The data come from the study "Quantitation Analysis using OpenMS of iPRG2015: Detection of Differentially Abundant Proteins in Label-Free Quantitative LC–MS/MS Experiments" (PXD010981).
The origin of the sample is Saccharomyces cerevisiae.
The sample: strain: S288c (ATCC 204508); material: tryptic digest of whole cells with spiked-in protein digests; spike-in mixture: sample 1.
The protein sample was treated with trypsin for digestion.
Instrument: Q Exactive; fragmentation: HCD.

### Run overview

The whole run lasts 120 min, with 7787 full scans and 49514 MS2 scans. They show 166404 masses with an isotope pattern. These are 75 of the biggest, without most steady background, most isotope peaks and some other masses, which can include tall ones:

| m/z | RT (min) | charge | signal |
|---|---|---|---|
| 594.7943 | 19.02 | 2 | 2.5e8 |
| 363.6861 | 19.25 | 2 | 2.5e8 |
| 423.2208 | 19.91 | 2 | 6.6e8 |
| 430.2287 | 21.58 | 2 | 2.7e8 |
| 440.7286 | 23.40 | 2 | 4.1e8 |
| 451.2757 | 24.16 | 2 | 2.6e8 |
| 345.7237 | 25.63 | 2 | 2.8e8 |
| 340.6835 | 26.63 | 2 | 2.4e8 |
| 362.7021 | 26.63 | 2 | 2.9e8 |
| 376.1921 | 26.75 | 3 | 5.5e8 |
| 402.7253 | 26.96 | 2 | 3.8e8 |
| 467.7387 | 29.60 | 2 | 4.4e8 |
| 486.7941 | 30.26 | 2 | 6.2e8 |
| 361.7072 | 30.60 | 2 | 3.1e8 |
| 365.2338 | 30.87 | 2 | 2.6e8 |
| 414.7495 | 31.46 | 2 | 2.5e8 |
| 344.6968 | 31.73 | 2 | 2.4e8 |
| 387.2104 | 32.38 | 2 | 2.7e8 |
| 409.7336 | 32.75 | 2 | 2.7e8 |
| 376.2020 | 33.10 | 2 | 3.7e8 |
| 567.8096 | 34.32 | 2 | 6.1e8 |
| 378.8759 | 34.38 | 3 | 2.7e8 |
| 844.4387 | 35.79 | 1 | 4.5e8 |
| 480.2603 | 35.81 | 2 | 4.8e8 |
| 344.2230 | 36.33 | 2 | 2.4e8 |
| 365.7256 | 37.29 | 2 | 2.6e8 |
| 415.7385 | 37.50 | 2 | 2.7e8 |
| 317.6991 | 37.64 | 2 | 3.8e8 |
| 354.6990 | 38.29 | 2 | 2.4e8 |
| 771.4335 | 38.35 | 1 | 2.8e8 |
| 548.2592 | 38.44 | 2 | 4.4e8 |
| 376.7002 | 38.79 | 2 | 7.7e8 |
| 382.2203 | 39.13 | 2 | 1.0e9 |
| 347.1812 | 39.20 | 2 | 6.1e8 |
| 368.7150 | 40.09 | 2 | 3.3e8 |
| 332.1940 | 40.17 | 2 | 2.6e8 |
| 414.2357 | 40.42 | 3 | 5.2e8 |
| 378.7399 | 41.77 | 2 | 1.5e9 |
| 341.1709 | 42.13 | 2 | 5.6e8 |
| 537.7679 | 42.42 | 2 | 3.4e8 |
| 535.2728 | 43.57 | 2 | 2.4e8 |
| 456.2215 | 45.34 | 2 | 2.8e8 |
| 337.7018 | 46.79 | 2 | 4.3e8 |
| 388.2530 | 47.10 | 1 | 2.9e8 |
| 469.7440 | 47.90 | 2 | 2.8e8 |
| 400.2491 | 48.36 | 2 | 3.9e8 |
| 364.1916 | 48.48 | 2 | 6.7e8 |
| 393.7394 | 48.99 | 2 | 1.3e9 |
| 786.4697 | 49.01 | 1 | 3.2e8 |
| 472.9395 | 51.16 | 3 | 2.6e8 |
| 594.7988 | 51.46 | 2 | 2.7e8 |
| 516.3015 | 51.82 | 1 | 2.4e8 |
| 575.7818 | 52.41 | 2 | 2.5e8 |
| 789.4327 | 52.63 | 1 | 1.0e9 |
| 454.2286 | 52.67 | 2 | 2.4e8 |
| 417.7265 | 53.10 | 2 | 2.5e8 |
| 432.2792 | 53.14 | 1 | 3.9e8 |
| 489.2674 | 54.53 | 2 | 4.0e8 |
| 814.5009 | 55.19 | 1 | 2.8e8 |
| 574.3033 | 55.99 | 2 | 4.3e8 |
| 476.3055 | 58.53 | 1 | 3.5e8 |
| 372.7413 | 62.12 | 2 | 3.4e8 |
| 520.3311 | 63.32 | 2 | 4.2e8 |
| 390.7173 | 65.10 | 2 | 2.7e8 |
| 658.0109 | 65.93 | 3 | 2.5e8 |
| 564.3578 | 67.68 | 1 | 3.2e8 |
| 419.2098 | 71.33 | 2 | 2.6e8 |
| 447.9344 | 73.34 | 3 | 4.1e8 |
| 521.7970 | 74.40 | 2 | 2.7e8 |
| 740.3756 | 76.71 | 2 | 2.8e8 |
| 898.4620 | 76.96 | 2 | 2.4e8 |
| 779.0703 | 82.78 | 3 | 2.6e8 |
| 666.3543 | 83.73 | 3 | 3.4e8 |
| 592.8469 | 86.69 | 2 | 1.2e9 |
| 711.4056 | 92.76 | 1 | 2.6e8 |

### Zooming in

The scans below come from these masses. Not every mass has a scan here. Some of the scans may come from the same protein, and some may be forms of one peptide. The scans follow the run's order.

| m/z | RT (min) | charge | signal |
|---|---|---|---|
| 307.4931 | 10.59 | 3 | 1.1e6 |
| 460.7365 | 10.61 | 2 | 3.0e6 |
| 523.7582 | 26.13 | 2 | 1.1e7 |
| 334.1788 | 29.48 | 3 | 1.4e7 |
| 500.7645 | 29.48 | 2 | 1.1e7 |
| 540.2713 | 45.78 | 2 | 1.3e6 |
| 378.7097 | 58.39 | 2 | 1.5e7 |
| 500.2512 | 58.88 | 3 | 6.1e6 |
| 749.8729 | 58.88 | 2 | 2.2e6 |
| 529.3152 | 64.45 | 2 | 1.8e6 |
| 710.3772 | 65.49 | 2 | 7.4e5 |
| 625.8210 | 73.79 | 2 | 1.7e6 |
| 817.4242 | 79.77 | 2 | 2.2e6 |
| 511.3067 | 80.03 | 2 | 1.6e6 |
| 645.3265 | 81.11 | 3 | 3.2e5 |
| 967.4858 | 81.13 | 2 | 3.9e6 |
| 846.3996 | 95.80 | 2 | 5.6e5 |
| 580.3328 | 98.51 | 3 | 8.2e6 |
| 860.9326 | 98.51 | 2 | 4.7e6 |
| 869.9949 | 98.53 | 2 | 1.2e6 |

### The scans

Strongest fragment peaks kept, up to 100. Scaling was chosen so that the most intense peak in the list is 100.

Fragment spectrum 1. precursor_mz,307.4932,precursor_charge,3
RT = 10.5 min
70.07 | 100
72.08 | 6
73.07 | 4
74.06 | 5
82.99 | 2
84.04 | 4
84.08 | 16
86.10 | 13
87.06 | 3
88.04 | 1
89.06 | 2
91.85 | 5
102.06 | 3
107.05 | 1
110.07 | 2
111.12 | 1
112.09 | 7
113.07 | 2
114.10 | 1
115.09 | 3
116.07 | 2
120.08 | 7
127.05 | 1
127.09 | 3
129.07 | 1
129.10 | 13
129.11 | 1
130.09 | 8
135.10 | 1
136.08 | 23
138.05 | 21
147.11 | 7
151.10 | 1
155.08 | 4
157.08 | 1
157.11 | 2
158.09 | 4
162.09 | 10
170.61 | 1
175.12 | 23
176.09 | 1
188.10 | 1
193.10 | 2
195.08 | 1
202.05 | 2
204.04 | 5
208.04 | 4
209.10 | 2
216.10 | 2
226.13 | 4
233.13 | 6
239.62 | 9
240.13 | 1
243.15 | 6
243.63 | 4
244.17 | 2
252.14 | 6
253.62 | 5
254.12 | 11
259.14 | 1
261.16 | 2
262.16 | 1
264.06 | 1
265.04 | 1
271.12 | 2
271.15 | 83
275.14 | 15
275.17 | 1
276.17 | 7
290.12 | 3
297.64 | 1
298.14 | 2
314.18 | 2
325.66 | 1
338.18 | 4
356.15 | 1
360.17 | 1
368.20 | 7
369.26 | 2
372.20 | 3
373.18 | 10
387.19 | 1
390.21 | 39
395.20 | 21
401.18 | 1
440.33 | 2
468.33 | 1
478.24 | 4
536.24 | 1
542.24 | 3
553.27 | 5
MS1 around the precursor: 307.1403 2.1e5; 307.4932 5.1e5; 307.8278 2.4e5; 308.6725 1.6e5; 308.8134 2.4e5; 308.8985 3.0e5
Fragment ions: 175.12 y1 +R | 276.17 y2 +T | 390.21 y3 +N | 553.27 y4 +Y | 325.66 y5++ +P | 271.15 b2 +RN | 368.20 b3 +P | 157.11 y1-H2O | 158.09 y1-NH3 | 259.14 y2-NH3 | 372.20 y3-H2O | 373.18 y3-NH3 | 536.24 y4-NH3 | 254.12 b2-NH3 | 176.09 b3-NH3++ | 129.11 a1 | 243.15 a2 | 188.10 int. NT-CO | 216.10 int. NT | 70.07 imm(P) | 74.06 imm(T) | 87.06 imm(N) | 112.09 imm(R-NH3) | 136.08 imm(Y)
Sequence: RNPYNTR
Reliability: 99%
Close rivals: none found

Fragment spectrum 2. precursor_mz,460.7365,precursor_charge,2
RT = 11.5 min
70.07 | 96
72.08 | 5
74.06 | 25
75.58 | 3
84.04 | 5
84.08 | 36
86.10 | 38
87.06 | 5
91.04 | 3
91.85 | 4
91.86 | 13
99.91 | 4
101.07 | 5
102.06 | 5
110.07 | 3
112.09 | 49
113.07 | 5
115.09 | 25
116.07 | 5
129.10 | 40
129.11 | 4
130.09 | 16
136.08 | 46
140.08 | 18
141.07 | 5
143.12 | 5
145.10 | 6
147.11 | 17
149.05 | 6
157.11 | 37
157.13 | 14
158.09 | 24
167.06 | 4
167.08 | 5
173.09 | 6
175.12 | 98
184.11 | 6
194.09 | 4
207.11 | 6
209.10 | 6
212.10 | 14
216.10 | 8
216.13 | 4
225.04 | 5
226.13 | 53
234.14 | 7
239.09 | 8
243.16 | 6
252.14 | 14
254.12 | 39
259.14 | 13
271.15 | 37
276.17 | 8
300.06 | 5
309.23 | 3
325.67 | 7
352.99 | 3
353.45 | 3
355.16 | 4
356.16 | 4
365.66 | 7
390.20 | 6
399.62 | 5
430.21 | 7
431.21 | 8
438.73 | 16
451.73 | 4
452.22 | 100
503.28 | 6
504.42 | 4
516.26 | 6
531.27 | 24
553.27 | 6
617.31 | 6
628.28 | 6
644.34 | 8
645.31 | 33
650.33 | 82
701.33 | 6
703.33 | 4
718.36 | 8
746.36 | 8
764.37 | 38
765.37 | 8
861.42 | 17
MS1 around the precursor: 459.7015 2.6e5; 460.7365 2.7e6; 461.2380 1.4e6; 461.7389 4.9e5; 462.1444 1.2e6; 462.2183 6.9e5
The same neutral mass as scan 1, in a different charge state. The peaks in common include that scan's b2, y1, y2, y3, y4 and y5++.
Fragment ions: 175.12 y1 +R | 276.17 y2 +T | 390.20 y3 +N | 553.27 y4 +Y | 650.33 y5 +P | 325.67 y5++ | 271.15 b2 +RN | 531.27 b4 +PY | 645.31 b5 +N | 746.36 b6 +T | 157.11 y1-H2O | 158.09 y1-NH3 | 259.14 y2-NH3 | 254.12 b2-NH3 | 628.28 b5-NH3 | 243.16 a2 | 617.31 a5 | 718.36 a6 | 451.73 precursor-H2O++ | 452.22 precursor-NH3++ | 184.11 int. NP-CO | 212.10 int. NP | 216.10 int. NT | 70.07 imm(P) | 74.06 imm(T) | 87.06 imm(N) | 112.09 imm(R-NH3) | 136.08 imm(Y)
Sequence: RNPYNTR
Reliability: 99%
Close rivals: none found

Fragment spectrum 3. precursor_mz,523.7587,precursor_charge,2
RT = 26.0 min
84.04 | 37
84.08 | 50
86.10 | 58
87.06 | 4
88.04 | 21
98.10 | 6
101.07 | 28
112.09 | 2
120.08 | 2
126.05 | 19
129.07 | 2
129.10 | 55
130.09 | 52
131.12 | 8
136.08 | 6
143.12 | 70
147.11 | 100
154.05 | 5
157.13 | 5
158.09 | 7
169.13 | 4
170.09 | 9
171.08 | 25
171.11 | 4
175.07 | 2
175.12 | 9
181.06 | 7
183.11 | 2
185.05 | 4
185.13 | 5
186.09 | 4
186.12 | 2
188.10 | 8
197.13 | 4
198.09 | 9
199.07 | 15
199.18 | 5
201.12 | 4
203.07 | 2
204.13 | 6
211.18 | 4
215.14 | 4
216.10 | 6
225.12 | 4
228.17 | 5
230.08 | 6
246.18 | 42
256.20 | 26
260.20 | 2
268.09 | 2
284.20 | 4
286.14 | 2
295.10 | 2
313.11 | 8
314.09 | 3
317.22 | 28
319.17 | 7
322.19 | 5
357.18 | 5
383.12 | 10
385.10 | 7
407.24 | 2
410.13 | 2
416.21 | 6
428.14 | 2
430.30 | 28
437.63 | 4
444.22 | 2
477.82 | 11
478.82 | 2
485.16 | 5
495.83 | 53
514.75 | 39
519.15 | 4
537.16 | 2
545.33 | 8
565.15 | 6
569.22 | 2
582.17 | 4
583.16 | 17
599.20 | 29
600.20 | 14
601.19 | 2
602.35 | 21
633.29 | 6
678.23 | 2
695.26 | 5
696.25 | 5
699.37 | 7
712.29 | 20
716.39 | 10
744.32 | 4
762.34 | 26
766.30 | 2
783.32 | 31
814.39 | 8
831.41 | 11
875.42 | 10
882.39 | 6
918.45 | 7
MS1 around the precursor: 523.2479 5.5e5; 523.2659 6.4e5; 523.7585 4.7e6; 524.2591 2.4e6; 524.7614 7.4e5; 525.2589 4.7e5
Fragment ions: 147.11 y1 +K | 246.18 y2 +V | 317.22 y3 +A | 430.30 y4 +L | 545.33 y5 +D | 602.35 y6 +G | 716.39 y7 +N | 831.41 y8 +D | 416.21 y8++ | 918.45 y9 +S | 216.10 b2 +QS | 129.10 y1-H2O | 130.09 y1-NH3 | 228.17 y2-H2O | 699.37 y7-NH3 | 814.39 y8-NH3 | 198.09 b2-H2O | 199.07 b2-NH3 | 313.11 b3-H2O | 314.09 b3-NH3 | 428.14 b4-NH3 | 485.16 b5-NH3 | 599.20 b6-H2O | 712.29 b7-H2O | 783.32 b8-H2O | 882.39 b9-H2O | 101.07 a1 | 188.10 a2 | 514.75 precursor-H2O++ | 143.12 int. AV-CO | 157.13 int. LA-CO | 171.11 int. AV | 175.07 int. SD-CO | 185.05 int. SD-H2O | 185.13 int. LA | 203.07 int. SD | 230.08 int. DN | 284.20 int. LAV | 286.14 int. GDL | 357.18 int. GDLA | 84.04 imm(Q-NH3) | 84.08 imm(K-NH3) | 86.10 imm(L/I) | 87.06 imm(N) | 88.04 imm(D)
Sequence: QSDNGDLAVK
Reliability: 99%
Close rivals: none found

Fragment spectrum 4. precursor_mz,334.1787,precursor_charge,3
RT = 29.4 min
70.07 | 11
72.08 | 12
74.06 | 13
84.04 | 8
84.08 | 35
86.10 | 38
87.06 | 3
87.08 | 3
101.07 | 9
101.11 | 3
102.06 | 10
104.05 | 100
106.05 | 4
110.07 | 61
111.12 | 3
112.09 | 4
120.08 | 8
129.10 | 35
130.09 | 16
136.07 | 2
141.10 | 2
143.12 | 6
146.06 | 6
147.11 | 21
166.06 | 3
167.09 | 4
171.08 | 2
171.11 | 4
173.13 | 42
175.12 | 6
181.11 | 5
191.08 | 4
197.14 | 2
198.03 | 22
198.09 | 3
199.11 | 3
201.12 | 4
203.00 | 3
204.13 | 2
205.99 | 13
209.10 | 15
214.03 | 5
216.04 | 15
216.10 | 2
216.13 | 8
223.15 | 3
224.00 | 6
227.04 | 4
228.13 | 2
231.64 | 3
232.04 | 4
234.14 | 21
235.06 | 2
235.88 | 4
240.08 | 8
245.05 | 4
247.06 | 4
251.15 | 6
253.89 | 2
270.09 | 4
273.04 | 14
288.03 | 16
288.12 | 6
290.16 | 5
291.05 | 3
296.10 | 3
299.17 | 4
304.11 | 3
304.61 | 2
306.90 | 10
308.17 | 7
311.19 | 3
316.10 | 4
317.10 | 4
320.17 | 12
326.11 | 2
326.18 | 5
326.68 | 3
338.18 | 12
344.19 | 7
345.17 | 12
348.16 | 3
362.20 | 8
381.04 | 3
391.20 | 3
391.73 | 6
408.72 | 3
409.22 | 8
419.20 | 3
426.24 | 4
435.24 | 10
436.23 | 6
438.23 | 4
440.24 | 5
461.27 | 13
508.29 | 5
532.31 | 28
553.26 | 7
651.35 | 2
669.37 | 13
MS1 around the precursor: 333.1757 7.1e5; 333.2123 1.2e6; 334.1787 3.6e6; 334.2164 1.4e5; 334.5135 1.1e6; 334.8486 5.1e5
Fragment ions: 147.11 y1 +K | 74.06 y1++ | 234.14 y2 +S | 362.20 y3 +Q | 461.27 y4 +V | 532.31 y5 +A | 669.37 y6 +H | 391.73 y7++ +L | 435.24 y8++ +S | 320.17 b6++ | 129.10 y1-H2O | 130.09 y1-NH3 | 216.13 y2-H2O | 344.19 y3-H2O | 345.17 y3-NH3 | 651.35 y6-H2O | 326.18 y6-H2O++ | 326.68 y6-NH3++ | 426.24 y8-H2O++ | 419.20 b8-NH3++ | 191.08 a2 | 143.12 int. AV-CO | 171.11 int. AV | 173.13 int. SL-CO | 181.11 int. HA-CO | 198.09 int. QS-H2O | 201.12 int. SL | 209.10 int. HA | 216.10 int. QS | 223.15 int. LH-CO | 228.13 int. VQ | 251.15 int. LH | 299.17 int. AVQ | 308.17 int. HAV | 338.18 int. SLH | 409.22 int. SLHA | 436.23 int. HAVQ | 72.08 imm(V) | 84.04 imm(Q-NH3) | 84.08 imm(K-NH3) | 86.10 imm(L/I) | 101.07 imm(Q) | 101.11 imm(K) | 104.05 imm(M) | 110.07 imm(H)
Sequence: MSLHAVQSK
Reliability: 99%
Close rivals: none found

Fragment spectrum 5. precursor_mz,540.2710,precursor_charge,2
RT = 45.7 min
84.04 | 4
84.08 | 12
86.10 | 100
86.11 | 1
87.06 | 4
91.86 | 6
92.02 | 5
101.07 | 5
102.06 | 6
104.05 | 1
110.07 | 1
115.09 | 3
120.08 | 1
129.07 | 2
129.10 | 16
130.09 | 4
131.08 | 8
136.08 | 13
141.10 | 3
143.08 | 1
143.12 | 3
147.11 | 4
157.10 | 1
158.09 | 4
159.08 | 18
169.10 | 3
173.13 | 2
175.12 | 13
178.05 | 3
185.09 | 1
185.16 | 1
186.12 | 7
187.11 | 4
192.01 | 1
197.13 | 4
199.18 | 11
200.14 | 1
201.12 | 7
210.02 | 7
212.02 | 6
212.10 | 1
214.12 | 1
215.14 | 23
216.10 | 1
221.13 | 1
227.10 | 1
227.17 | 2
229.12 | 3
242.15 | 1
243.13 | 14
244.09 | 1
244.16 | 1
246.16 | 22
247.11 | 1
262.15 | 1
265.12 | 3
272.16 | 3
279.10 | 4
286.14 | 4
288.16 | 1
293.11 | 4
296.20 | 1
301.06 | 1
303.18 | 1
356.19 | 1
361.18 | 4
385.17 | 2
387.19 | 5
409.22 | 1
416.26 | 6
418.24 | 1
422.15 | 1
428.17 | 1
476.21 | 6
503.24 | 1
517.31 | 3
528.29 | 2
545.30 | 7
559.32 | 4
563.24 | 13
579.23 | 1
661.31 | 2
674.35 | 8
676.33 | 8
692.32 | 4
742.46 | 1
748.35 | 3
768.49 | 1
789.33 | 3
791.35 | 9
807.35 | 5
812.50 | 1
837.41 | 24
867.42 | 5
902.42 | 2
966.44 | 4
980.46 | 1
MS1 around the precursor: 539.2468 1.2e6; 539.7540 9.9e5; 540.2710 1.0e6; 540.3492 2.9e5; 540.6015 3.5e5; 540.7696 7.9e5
Fragment ions: 175.12 y1 +R | 303.18 y2 +Q | 416.26 y3 +L | 545.30 y4 +E | 674.35 y5 +E | 837.41 y6 +Y | 966.44 y7 +E | 243.13 b2 +IE | 158.09 y1-NH3 | 215.14 a2 | 242.15 int. LQ | 265.12 int. EY-CO | 293.11 int. EY | 422.15 int. EYE | 84.04 imm(E-H2O) | 86.10 imm(L/I) | 101.07 imm(Q) | 102.06 imm(E) | 136.08 imm(Y)
Sequence: IEYEELQR
Reliability: 99%
Close rivals: none found

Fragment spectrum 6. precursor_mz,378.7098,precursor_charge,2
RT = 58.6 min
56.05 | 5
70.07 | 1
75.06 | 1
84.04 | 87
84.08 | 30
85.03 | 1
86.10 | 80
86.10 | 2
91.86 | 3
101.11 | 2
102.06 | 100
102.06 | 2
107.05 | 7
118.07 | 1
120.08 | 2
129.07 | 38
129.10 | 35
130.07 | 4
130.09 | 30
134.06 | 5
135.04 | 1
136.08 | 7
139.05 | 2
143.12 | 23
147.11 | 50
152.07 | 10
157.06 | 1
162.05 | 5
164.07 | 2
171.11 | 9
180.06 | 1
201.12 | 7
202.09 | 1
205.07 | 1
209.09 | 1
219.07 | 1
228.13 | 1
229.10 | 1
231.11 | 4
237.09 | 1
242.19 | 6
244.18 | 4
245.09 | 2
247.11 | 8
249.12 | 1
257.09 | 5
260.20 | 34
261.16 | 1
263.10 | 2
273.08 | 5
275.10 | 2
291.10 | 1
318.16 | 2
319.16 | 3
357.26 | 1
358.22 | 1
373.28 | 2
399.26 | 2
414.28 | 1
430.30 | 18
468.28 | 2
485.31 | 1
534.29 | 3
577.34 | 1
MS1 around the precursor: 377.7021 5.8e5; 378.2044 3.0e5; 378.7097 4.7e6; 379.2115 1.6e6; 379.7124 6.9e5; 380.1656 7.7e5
Fragment ions: none
Sequence: none found

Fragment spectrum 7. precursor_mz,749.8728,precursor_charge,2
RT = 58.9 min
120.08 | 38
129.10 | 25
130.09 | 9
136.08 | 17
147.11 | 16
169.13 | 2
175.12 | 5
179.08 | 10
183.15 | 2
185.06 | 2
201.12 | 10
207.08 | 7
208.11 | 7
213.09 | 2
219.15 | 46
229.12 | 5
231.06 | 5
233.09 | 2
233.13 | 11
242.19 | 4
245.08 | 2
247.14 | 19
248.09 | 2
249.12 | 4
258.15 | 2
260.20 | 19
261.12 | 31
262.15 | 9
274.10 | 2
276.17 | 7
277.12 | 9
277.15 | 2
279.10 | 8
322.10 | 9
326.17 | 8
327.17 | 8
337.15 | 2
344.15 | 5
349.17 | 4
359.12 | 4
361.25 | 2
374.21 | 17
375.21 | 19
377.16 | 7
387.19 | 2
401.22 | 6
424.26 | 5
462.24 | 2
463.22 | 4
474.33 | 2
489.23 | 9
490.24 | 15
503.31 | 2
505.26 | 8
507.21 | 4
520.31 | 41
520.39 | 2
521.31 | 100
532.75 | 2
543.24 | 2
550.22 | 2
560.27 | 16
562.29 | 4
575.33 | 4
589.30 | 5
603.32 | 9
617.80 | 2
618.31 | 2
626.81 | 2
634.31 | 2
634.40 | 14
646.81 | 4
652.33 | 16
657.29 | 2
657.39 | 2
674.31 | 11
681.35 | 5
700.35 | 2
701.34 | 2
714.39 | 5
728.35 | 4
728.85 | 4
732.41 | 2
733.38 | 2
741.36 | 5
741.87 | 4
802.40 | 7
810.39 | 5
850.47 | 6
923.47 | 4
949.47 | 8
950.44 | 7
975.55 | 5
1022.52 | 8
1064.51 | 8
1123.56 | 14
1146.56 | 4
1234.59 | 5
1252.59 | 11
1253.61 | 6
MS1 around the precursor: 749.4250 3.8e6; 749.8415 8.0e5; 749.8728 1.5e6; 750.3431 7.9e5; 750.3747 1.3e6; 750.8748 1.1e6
Fragment ions: 147.11 y1 +K | 377.16 y3 +DD | 505.26 y4 +K | 652.33 y5 +F | 850.47 y7 +VV | 1022.52 y9 +GD | 1123.56 y10 +T | 562.29 y10++ | 1252.59 y11 +E | 626.81 y11++ | 700.35 y12++ +F | 247.14 b2 +VF | 129.10 y1-H2O | 130.09 y1-NH3 | 634.31 y5-H2O | 733.38 y6-H2O | 1234.59 y11-H2O | 617.80 y11-H2O++ | 219.15 a2 | 741.36 precursor-NH3++ | 274.10 int. TGD | 120.08 imm(F) | 618.31 y11-H2O++ M+1
Sequence: VFETGDVVFKDDK
Reliability: 99%
Close rivals: none found

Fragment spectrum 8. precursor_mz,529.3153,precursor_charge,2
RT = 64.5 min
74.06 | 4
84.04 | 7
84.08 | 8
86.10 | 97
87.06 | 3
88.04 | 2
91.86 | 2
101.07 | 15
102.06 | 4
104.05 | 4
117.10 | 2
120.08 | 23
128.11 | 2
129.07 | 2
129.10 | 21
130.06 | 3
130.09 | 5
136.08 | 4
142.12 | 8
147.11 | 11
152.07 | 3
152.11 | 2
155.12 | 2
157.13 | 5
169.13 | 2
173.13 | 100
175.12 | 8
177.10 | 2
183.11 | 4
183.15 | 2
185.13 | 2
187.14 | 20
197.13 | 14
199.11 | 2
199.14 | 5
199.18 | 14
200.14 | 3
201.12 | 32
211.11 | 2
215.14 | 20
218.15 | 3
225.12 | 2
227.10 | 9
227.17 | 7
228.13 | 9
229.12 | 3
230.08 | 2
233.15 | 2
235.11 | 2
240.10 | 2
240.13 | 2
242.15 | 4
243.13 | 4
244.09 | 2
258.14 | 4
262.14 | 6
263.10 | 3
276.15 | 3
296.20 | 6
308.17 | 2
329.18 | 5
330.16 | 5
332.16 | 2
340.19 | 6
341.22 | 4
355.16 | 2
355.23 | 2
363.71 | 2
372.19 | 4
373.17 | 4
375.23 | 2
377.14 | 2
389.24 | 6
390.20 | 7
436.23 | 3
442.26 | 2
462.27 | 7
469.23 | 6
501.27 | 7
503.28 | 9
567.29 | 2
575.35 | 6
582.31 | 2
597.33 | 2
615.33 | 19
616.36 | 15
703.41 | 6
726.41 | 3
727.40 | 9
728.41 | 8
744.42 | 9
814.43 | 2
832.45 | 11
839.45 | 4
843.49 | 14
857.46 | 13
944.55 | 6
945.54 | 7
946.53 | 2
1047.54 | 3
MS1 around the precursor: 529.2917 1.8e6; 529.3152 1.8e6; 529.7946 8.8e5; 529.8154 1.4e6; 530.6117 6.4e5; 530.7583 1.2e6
Fragment ions: 147.11 y1 +K | 262.14 y2 +D | 390.20 y3 +Q | 503.28 y4 +L | 616.36 y5 +L | 744.42 y6 +Q | 843.49 y7 +V | 944.55 y8 +T | 215.14 b2 +IT | 442.26 b4 +VQ | 129.10 y1-H2O | 130.09 y1-NH3 | 372.19 y3-H2O | 373.17 y3-NH3 | 726.41 y6-H2O | 727.40 y6-NH3 | 363.71 y6-H2O++ | 197.13 b2-H2O | 296.20 b3-H2O | 187.14 a2 | 329.18 int. TVQ | 355.23 int. QLL | 74.06 imm(T) | 84.04 imm(Q-NH3) | 84.08 imm(K-NH3) | 86.10 imm(L/I) | 88.04 imm(D) | 101.07 imm(Q)
Sequence: ITVQLLQDK
Reliability: 99%
Close rivals: none found
Another precursor seems to contribute: TVELPELEK [z=2] - 201.12 b2 | 276.15 y2 | 389.24 y3 | 615.33 y5 | 728.41 y6 | 857.46 y7

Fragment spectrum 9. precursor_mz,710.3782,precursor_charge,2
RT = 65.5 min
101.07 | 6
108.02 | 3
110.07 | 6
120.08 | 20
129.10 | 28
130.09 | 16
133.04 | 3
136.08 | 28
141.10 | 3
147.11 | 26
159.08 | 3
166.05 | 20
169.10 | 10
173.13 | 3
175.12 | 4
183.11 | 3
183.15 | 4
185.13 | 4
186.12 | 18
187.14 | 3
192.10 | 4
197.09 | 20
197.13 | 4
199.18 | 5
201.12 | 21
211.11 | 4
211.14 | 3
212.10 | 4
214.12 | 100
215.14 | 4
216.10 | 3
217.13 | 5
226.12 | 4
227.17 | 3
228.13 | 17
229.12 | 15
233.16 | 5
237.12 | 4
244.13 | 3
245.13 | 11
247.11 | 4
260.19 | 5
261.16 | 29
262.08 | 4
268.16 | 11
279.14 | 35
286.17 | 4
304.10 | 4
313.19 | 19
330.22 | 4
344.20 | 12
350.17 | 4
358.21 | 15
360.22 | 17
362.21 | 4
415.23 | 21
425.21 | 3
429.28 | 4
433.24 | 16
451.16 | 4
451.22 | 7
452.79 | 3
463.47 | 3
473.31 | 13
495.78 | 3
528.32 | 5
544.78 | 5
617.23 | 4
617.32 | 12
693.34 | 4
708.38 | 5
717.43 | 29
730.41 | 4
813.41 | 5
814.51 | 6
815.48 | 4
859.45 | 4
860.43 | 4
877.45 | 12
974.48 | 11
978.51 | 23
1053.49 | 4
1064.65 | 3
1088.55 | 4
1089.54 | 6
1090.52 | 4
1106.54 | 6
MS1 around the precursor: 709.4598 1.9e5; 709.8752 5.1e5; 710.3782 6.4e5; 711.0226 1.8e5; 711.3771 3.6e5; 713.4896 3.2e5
Fragment ions: 147.11 y1 +K | 261.16 y2 +N | 360.22 y3 +V | 473.31 y4 +L | 717.43 y6 +PF | 877.45 y7 +C(+57.02) | 978.51 y8 +T | 214.12 b2 +VN | 313.19 b3 +V | 129.10 y1-H2O | 130.09 y1-NH3 | 244.13 y2-NH3 | 860.43 y7-NH3 | 1088.55 y9-H2O | 1089.54 y9-NH3 | 544.78 y9-H2O++ | 197.09 b2-NH3 | 186.12 a2 | 217.13 int. PF-CO | 228.13 int. VQ | 245.13 int. PF | 262.08 int. TC(+57.02) | 358.21 int. PFL | 101.07 imm(Q) | 120.08 imm(F) | 133.04 imm(C(cam))
Sequence: VNVQTC(+57.02)PFLVNK isolated at M+1
Reliability: 99%
Close rivals: none found

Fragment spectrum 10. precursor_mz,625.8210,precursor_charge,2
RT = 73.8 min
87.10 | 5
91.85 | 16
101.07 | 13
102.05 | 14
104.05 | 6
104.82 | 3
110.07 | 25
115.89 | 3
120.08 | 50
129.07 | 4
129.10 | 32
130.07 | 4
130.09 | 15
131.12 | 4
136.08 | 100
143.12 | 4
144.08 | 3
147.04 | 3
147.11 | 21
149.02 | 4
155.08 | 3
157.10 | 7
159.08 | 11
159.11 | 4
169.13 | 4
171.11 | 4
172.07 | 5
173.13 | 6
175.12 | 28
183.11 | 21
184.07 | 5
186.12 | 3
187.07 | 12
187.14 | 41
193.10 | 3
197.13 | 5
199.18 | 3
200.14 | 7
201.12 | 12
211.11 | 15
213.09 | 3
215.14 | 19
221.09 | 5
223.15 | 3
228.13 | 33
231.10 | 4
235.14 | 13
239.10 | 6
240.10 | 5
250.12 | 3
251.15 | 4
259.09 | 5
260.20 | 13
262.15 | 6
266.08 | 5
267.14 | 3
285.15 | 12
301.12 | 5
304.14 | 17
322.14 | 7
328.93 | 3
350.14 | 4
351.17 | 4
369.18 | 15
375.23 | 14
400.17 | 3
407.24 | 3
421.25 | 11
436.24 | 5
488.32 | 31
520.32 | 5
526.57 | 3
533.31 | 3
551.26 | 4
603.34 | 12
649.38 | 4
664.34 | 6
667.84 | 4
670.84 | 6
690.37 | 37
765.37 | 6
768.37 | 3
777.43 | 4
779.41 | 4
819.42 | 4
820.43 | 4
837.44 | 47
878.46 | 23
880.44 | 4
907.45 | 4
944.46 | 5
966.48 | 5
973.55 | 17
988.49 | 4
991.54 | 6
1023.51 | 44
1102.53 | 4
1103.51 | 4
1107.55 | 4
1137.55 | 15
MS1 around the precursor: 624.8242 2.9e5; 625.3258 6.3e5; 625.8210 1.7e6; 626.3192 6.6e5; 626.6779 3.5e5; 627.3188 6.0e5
Fragment ions: 175.12 y1 +R | 262.15 y2 +S | 375.23 y3 +L | 488.32 y4 +I | 603.34 y5 +D | 690.37 y6 +S | 837.44 y7 +F | 966.48 y8 +E | 1023.51 y9 +G | 1137.55 y10 +N | 228.13 b2 +LN | 285.15 b3 +G | 211.11 b2-NH3 | 267.14 b3-H2O | 200.14 a2 | 301.12 int. NGE | 102.05 imm(E) | 120.08 imm(F)
Sequence: LNGEFSDILSR
Reliability: 99%
Close rivals: none found

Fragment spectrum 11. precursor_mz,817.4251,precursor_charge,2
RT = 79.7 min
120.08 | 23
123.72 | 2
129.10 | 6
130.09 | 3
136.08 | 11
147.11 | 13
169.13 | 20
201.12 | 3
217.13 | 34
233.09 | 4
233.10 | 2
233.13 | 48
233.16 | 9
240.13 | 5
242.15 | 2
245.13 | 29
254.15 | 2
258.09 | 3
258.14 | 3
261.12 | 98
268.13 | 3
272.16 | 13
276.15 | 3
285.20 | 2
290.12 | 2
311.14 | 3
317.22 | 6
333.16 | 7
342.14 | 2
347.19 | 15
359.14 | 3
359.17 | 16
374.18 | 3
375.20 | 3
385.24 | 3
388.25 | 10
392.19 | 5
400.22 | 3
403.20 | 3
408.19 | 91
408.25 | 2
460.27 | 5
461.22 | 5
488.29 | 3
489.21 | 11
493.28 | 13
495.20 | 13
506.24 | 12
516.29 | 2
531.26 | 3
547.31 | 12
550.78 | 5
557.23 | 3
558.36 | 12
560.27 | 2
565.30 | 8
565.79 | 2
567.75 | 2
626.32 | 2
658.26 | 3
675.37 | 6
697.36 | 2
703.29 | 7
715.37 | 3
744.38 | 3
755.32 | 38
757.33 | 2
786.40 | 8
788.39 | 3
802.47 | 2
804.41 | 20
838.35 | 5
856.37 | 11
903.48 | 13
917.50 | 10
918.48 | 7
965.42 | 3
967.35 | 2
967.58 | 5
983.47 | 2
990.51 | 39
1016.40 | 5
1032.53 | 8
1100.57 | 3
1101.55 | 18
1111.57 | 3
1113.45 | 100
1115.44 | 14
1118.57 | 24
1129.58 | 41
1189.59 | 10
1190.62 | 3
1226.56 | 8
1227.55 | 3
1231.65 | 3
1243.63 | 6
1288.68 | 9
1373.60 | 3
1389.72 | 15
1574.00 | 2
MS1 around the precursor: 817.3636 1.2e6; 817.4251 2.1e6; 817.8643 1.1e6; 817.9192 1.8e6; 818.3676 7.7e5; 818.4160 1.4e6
Fragment ions: 147.11 y1 +K | 276.15 y2 +E | 347.19 y3 +A | 460.27 y4 +I | 547.31 y5 +S | 675.37 y6 +Q | 804.41 y7 +E | 903.48 y8 +V | 990.51 y9 +S | 1118.57 y10 +Q | 1231.65 y11 +L | 1288.68 y12 +G | 1389.72 y13 +T | 245.13 b2 +LM | 403.20 b4 +TG | 516.29 b5 +L | 129.10 y1-H2O | 130.09 y1-NH3 | 258.14 y2-H2O | 786.40 y7-H2O | 1100.57 y10-H2O | 1101.55 y10-NH3 | 550.78 y10-H2O++ | 626.32 b6-H2O | 217.13 a2 | 375.20 a4 | 488.29 a5 | 254.15 int. TGL-H2O | 272.16 int. TGL | 290.12 int. MTG | 400.22 int. TGLQ
Sequence: LMTGLQSVEQSIAEK
Reliability: 99%
Close rivals: none found

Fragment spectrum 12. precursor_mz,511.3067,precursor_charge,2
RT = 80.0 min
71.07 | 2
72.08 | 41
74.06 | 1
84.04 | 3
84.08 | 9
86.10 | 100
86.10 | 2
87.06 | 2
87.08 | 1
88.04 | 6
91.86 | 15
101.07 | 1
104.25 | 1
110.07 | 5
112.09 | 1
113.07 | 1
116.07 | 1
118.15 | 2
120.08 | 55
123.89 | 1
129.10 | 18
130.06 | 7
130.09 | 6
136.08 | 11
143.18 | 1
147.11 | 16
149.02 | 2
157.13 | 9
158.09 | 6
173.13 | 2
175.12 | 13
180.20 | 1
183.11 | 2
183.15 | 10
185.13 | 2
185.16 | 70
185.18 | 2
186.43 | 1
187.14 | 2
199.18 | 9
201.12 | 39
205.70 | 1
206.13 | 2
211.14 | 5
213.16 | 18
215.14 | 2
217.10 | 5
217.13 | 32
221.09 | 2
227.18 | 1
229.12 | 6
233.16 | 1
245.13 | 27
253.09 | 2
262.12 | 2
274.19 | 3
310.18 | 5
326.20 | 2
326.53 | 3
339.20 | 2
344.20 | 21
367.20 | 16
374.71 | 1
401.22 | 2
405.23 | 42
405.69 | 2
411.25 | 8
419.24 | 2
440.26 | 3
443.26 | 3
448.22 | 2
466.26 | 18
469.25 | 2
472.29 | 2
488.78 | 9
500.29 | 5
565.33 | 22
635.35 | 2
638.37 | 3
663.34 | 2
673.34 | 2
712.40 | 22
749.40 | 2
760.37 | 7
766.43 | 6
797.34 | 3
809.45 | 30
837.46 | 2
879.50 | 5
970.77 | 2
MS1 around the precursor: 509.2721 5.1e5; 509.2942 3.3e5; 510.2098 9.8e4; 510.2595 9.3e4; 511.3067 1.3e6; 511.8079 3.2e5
Fragment ions: 147.11 y1 +K | 310.18 y2 +Y | 367.20 y3 +G | 466.26 y4 +V | 565.33 y5 +V | 712.40 y6 +F | 809.45 y7 +P | 405.23 y7++ | 213.16 b2 +VL | 129.10 y1-H2O | 130.09 y1-NH3 | 185.16 a2 | 183.15 int. LP-CO | 211.14 int. LP | 217.13 int. PF-CO | 221.09 int. GY | 245.13 int. PF | 344.20 int. PFV | 443.26 int. PFVV | 500.29 int. PFVVG | 663.34 int. PFVVGY | 72.08 imm(V) | 84.08 imm(K-NH3) | 86.10 imm(L/I) | 120.08 imm(F) | 136.08 imm(Y)
Sequence: VLPFVVGYK
Reliability: 99%
Close rivals: none found

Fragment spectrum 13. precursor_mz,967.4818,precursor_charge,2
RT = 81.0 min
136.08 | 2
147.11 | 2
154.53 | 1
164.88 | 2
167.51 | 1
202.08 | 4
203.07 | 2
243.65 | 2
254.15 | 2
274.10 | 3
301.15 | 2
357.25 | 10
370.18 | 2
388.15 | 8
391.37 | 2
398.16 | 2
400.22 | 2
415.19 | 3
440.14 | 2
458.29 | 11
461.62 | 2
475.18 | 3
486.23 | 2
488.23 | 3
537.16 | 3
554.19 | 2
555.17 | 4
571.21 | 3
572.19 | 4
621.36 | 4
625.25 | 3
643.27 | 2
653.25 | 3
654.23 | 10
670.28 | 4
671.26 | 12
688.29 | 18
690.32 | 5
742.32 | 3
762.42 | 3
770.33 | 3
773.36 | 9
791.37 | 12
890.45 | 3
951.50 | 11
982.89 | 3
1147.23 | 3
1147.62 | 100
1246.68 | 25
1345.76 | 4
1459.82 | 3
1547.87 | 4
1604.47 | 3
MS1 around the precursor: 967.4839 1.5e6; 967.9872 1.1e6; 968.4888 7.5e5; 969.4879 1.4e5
Fragment ions: 147.11 y1 +K | 357.25 y3 +PL | 458.29 y4 +T | 621.36 y5 +Y | 951.50 y8 +GC(+57.02)L | 1147.62 y10 +PV | 1246.68 y11 +V | 1345.76 y12 +V | 203.07 b2 +SD | 274.10 b3 +A | 388.15 b4 +N | 475.18 b5 +S | 688.29 b7 +NV | 571.21 b6-H2O | 572.19 b6-NH3 | 670.28 b7-H2O | 671.26 b7-NH3 | 770.33 b8-NH3 | 202.08 int. NS | 254.15 int. PVG | 301.15 int. SNV | 400.22 int. SNVV | 415.19 int. NSNV | 136.08 imm(Y)
Sequence: SDANSNVVPVGC(+57.02)LYTPLK
Reliability: 99%
Close rivals: none found

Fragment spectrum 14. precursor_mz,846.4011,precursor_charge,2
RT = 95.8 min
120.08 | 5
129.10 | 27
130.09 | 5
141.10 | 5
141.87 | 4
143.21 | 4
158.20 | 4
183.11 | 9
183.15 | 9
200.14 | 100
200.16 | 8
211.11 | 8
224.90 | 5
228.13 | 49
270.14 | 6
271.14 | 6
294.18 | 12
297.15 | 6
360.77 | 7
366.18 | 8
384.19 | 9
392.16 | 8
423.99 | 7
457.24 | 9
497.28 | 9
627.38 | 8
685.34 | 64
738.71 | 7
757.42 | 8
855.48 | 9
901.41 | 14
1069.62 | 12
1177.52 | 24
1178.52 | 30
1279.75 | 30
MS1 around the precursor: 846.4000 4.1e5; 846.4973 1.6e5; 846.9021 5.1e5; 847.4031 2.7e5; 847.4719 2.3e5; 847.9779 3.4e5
Fragment ions: 294.18 y2 +FK | 457.24 y3 +Y | 685.34 y5 +PM | 901.41 y7 +SE | 1177.52 y9 +FE | 228.13 b2 +NI | 129.10 y1-H2O | 130.09 y1-NH3 | 211.11 b2-NH3 | 297.15 b3-H2O | 384.19 b4-H2O | 497.28 b5-H2O | 200.14 a2 | 392.16 int. PMY | 120.08 imm(F) | 1178.52 y9 M+1
Sequence: NISSIFESEPMYFK
Reliability: 90%
Close rivals: none found

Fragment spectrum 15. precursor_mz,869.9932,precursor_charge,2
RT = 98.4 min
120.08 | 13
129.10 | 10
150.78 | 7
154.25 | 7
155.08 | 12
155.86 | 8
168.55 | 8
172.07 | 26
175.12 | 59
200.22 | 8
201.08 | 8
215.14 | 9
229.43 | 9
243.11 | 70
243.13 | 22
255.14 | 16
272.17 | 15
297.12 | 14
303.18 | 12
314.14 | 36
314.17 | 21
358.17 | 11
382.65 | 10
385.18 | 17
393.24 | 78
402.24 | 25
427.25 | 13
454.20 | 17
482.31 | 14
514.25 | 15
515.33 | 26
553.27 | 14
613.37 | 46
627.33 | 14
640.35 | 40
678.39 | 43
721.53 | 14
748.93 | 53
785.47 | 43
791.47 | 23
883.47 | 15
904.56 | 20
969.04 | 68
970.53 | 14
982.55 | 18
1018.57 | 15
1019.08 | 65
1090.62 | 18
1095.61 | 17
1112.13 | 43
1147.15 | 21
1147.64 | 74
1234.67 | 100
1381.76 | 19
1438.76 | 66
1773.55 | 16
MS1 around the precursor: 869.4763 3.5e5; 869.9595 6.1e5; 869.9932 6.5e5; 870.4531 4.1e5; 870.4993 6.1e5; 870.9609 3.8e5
Fragment ions: 175.12 y1 +R | 272.17 y2 +P | 482.31 y4 +PL | 785.47 y6 +RF | 613.37 y10++ | 748.93 y13++ +AAE | 243.13 b2 +LE | 314.17 b3 +A | 514.25 b5 +AE | 627.33 b6 +L | 255.14 y2-NH3 | 883.47 y7-NH3 | 982.55 y8-NH3 | 1095.61 y9-NH3 | 215.14 a2 | 120.08 imm(F)
Sequence: LEAAELLVDRFPLPR
Reliability: 99%
Close rivals: none found

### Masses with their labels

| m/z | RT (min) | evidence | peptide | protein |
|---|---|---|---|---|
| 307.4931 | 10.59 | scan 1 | RNPYNTR | RPL34A (or a close relative) |
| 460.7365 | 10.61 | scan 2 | RNPYNTR | RPL34A (or a close relative) |
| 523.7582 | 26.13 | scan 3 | QSDNGDLAVK | FRS1 |
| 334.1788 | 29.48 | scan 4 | MSLHAVQSK | FRS1 |
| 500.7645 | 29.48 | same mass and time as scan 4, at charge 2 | MSLHAVQSK | FRS1 |
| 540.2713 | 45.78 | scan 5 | IEYEELQR | FOL1 |
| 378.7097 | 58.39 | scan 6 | not assigned | - |
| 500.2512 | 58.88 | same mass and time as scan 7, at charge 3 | VFETGDVVFKDDK | FRS1 |
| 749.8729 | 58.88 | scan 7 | VFETGDVVFKDDK | FRS1 |
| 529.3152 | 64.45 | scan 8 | ITVQLLQDK | ABZ1 |
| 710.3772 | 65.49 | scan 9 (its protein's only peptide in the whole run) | VNVQTC(+57.02)PFLVNK isolated at M+1 | PLP1 (rests on one peptide) |
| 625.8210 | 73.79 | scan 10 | LNGEFSDILSR | ABZ1 |
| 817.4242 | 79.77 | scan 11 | LMTGLQSVEQSIAEK | BMS1 |
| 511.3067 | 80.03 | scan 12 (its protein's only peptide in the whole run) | VLPFVVGYK | PLP1 (rests on one peptide) |
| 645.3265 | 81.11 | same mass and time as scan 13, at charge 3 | SDANSNVVPVGC(+57.02)LYTPLK | SEC23 |
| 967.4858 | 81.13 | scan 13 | SDANSNVVPVGC(+57.02)LYTPLK | SEC23 |
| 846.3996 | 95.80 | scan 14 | NISSIFESEPMYFK | FOL1 |
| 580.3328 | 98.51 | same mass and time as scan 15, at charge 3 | LEAAELLVDRFPLPR | SEC23 |
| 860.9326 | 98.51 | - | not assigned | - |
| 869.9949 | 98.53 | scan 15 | LEAAELLVDRFPLPR | SEC23 |

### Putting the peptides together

- Scans 3, 4 and 7: 3 peptides of Phenylalanine--tRNA ligase beta subunit (FRS1, P15624). These scans cover residues 324-332, 422-431 and 467-479 of its 595 residues.
- Scans 5 and 14: 2 peptides of Folic acid synthesis protein FOL1 (FOL1, P53848). These scans cover residues 332-345 and 373-380 of its 824 residues.
- Scans 8 and 10: 2 peptides of Aminodeoxychorismate synthase (ABZ1, P37254). These scans cover residues 242-252 and 698-706 of its 787 residues.
- Scans 9 and 12: 2 peptides of Phosducin-like protein 1 (PLP1, Q04004). These scans cover residues 137-148 and 153-161 of its 230 residues.
- Scans 13 and 15: 2 peptides of Protein transport protein SEC23 (SEC23, P15303). These scans cover residues 24-41 and 696-710 of its 768 residues.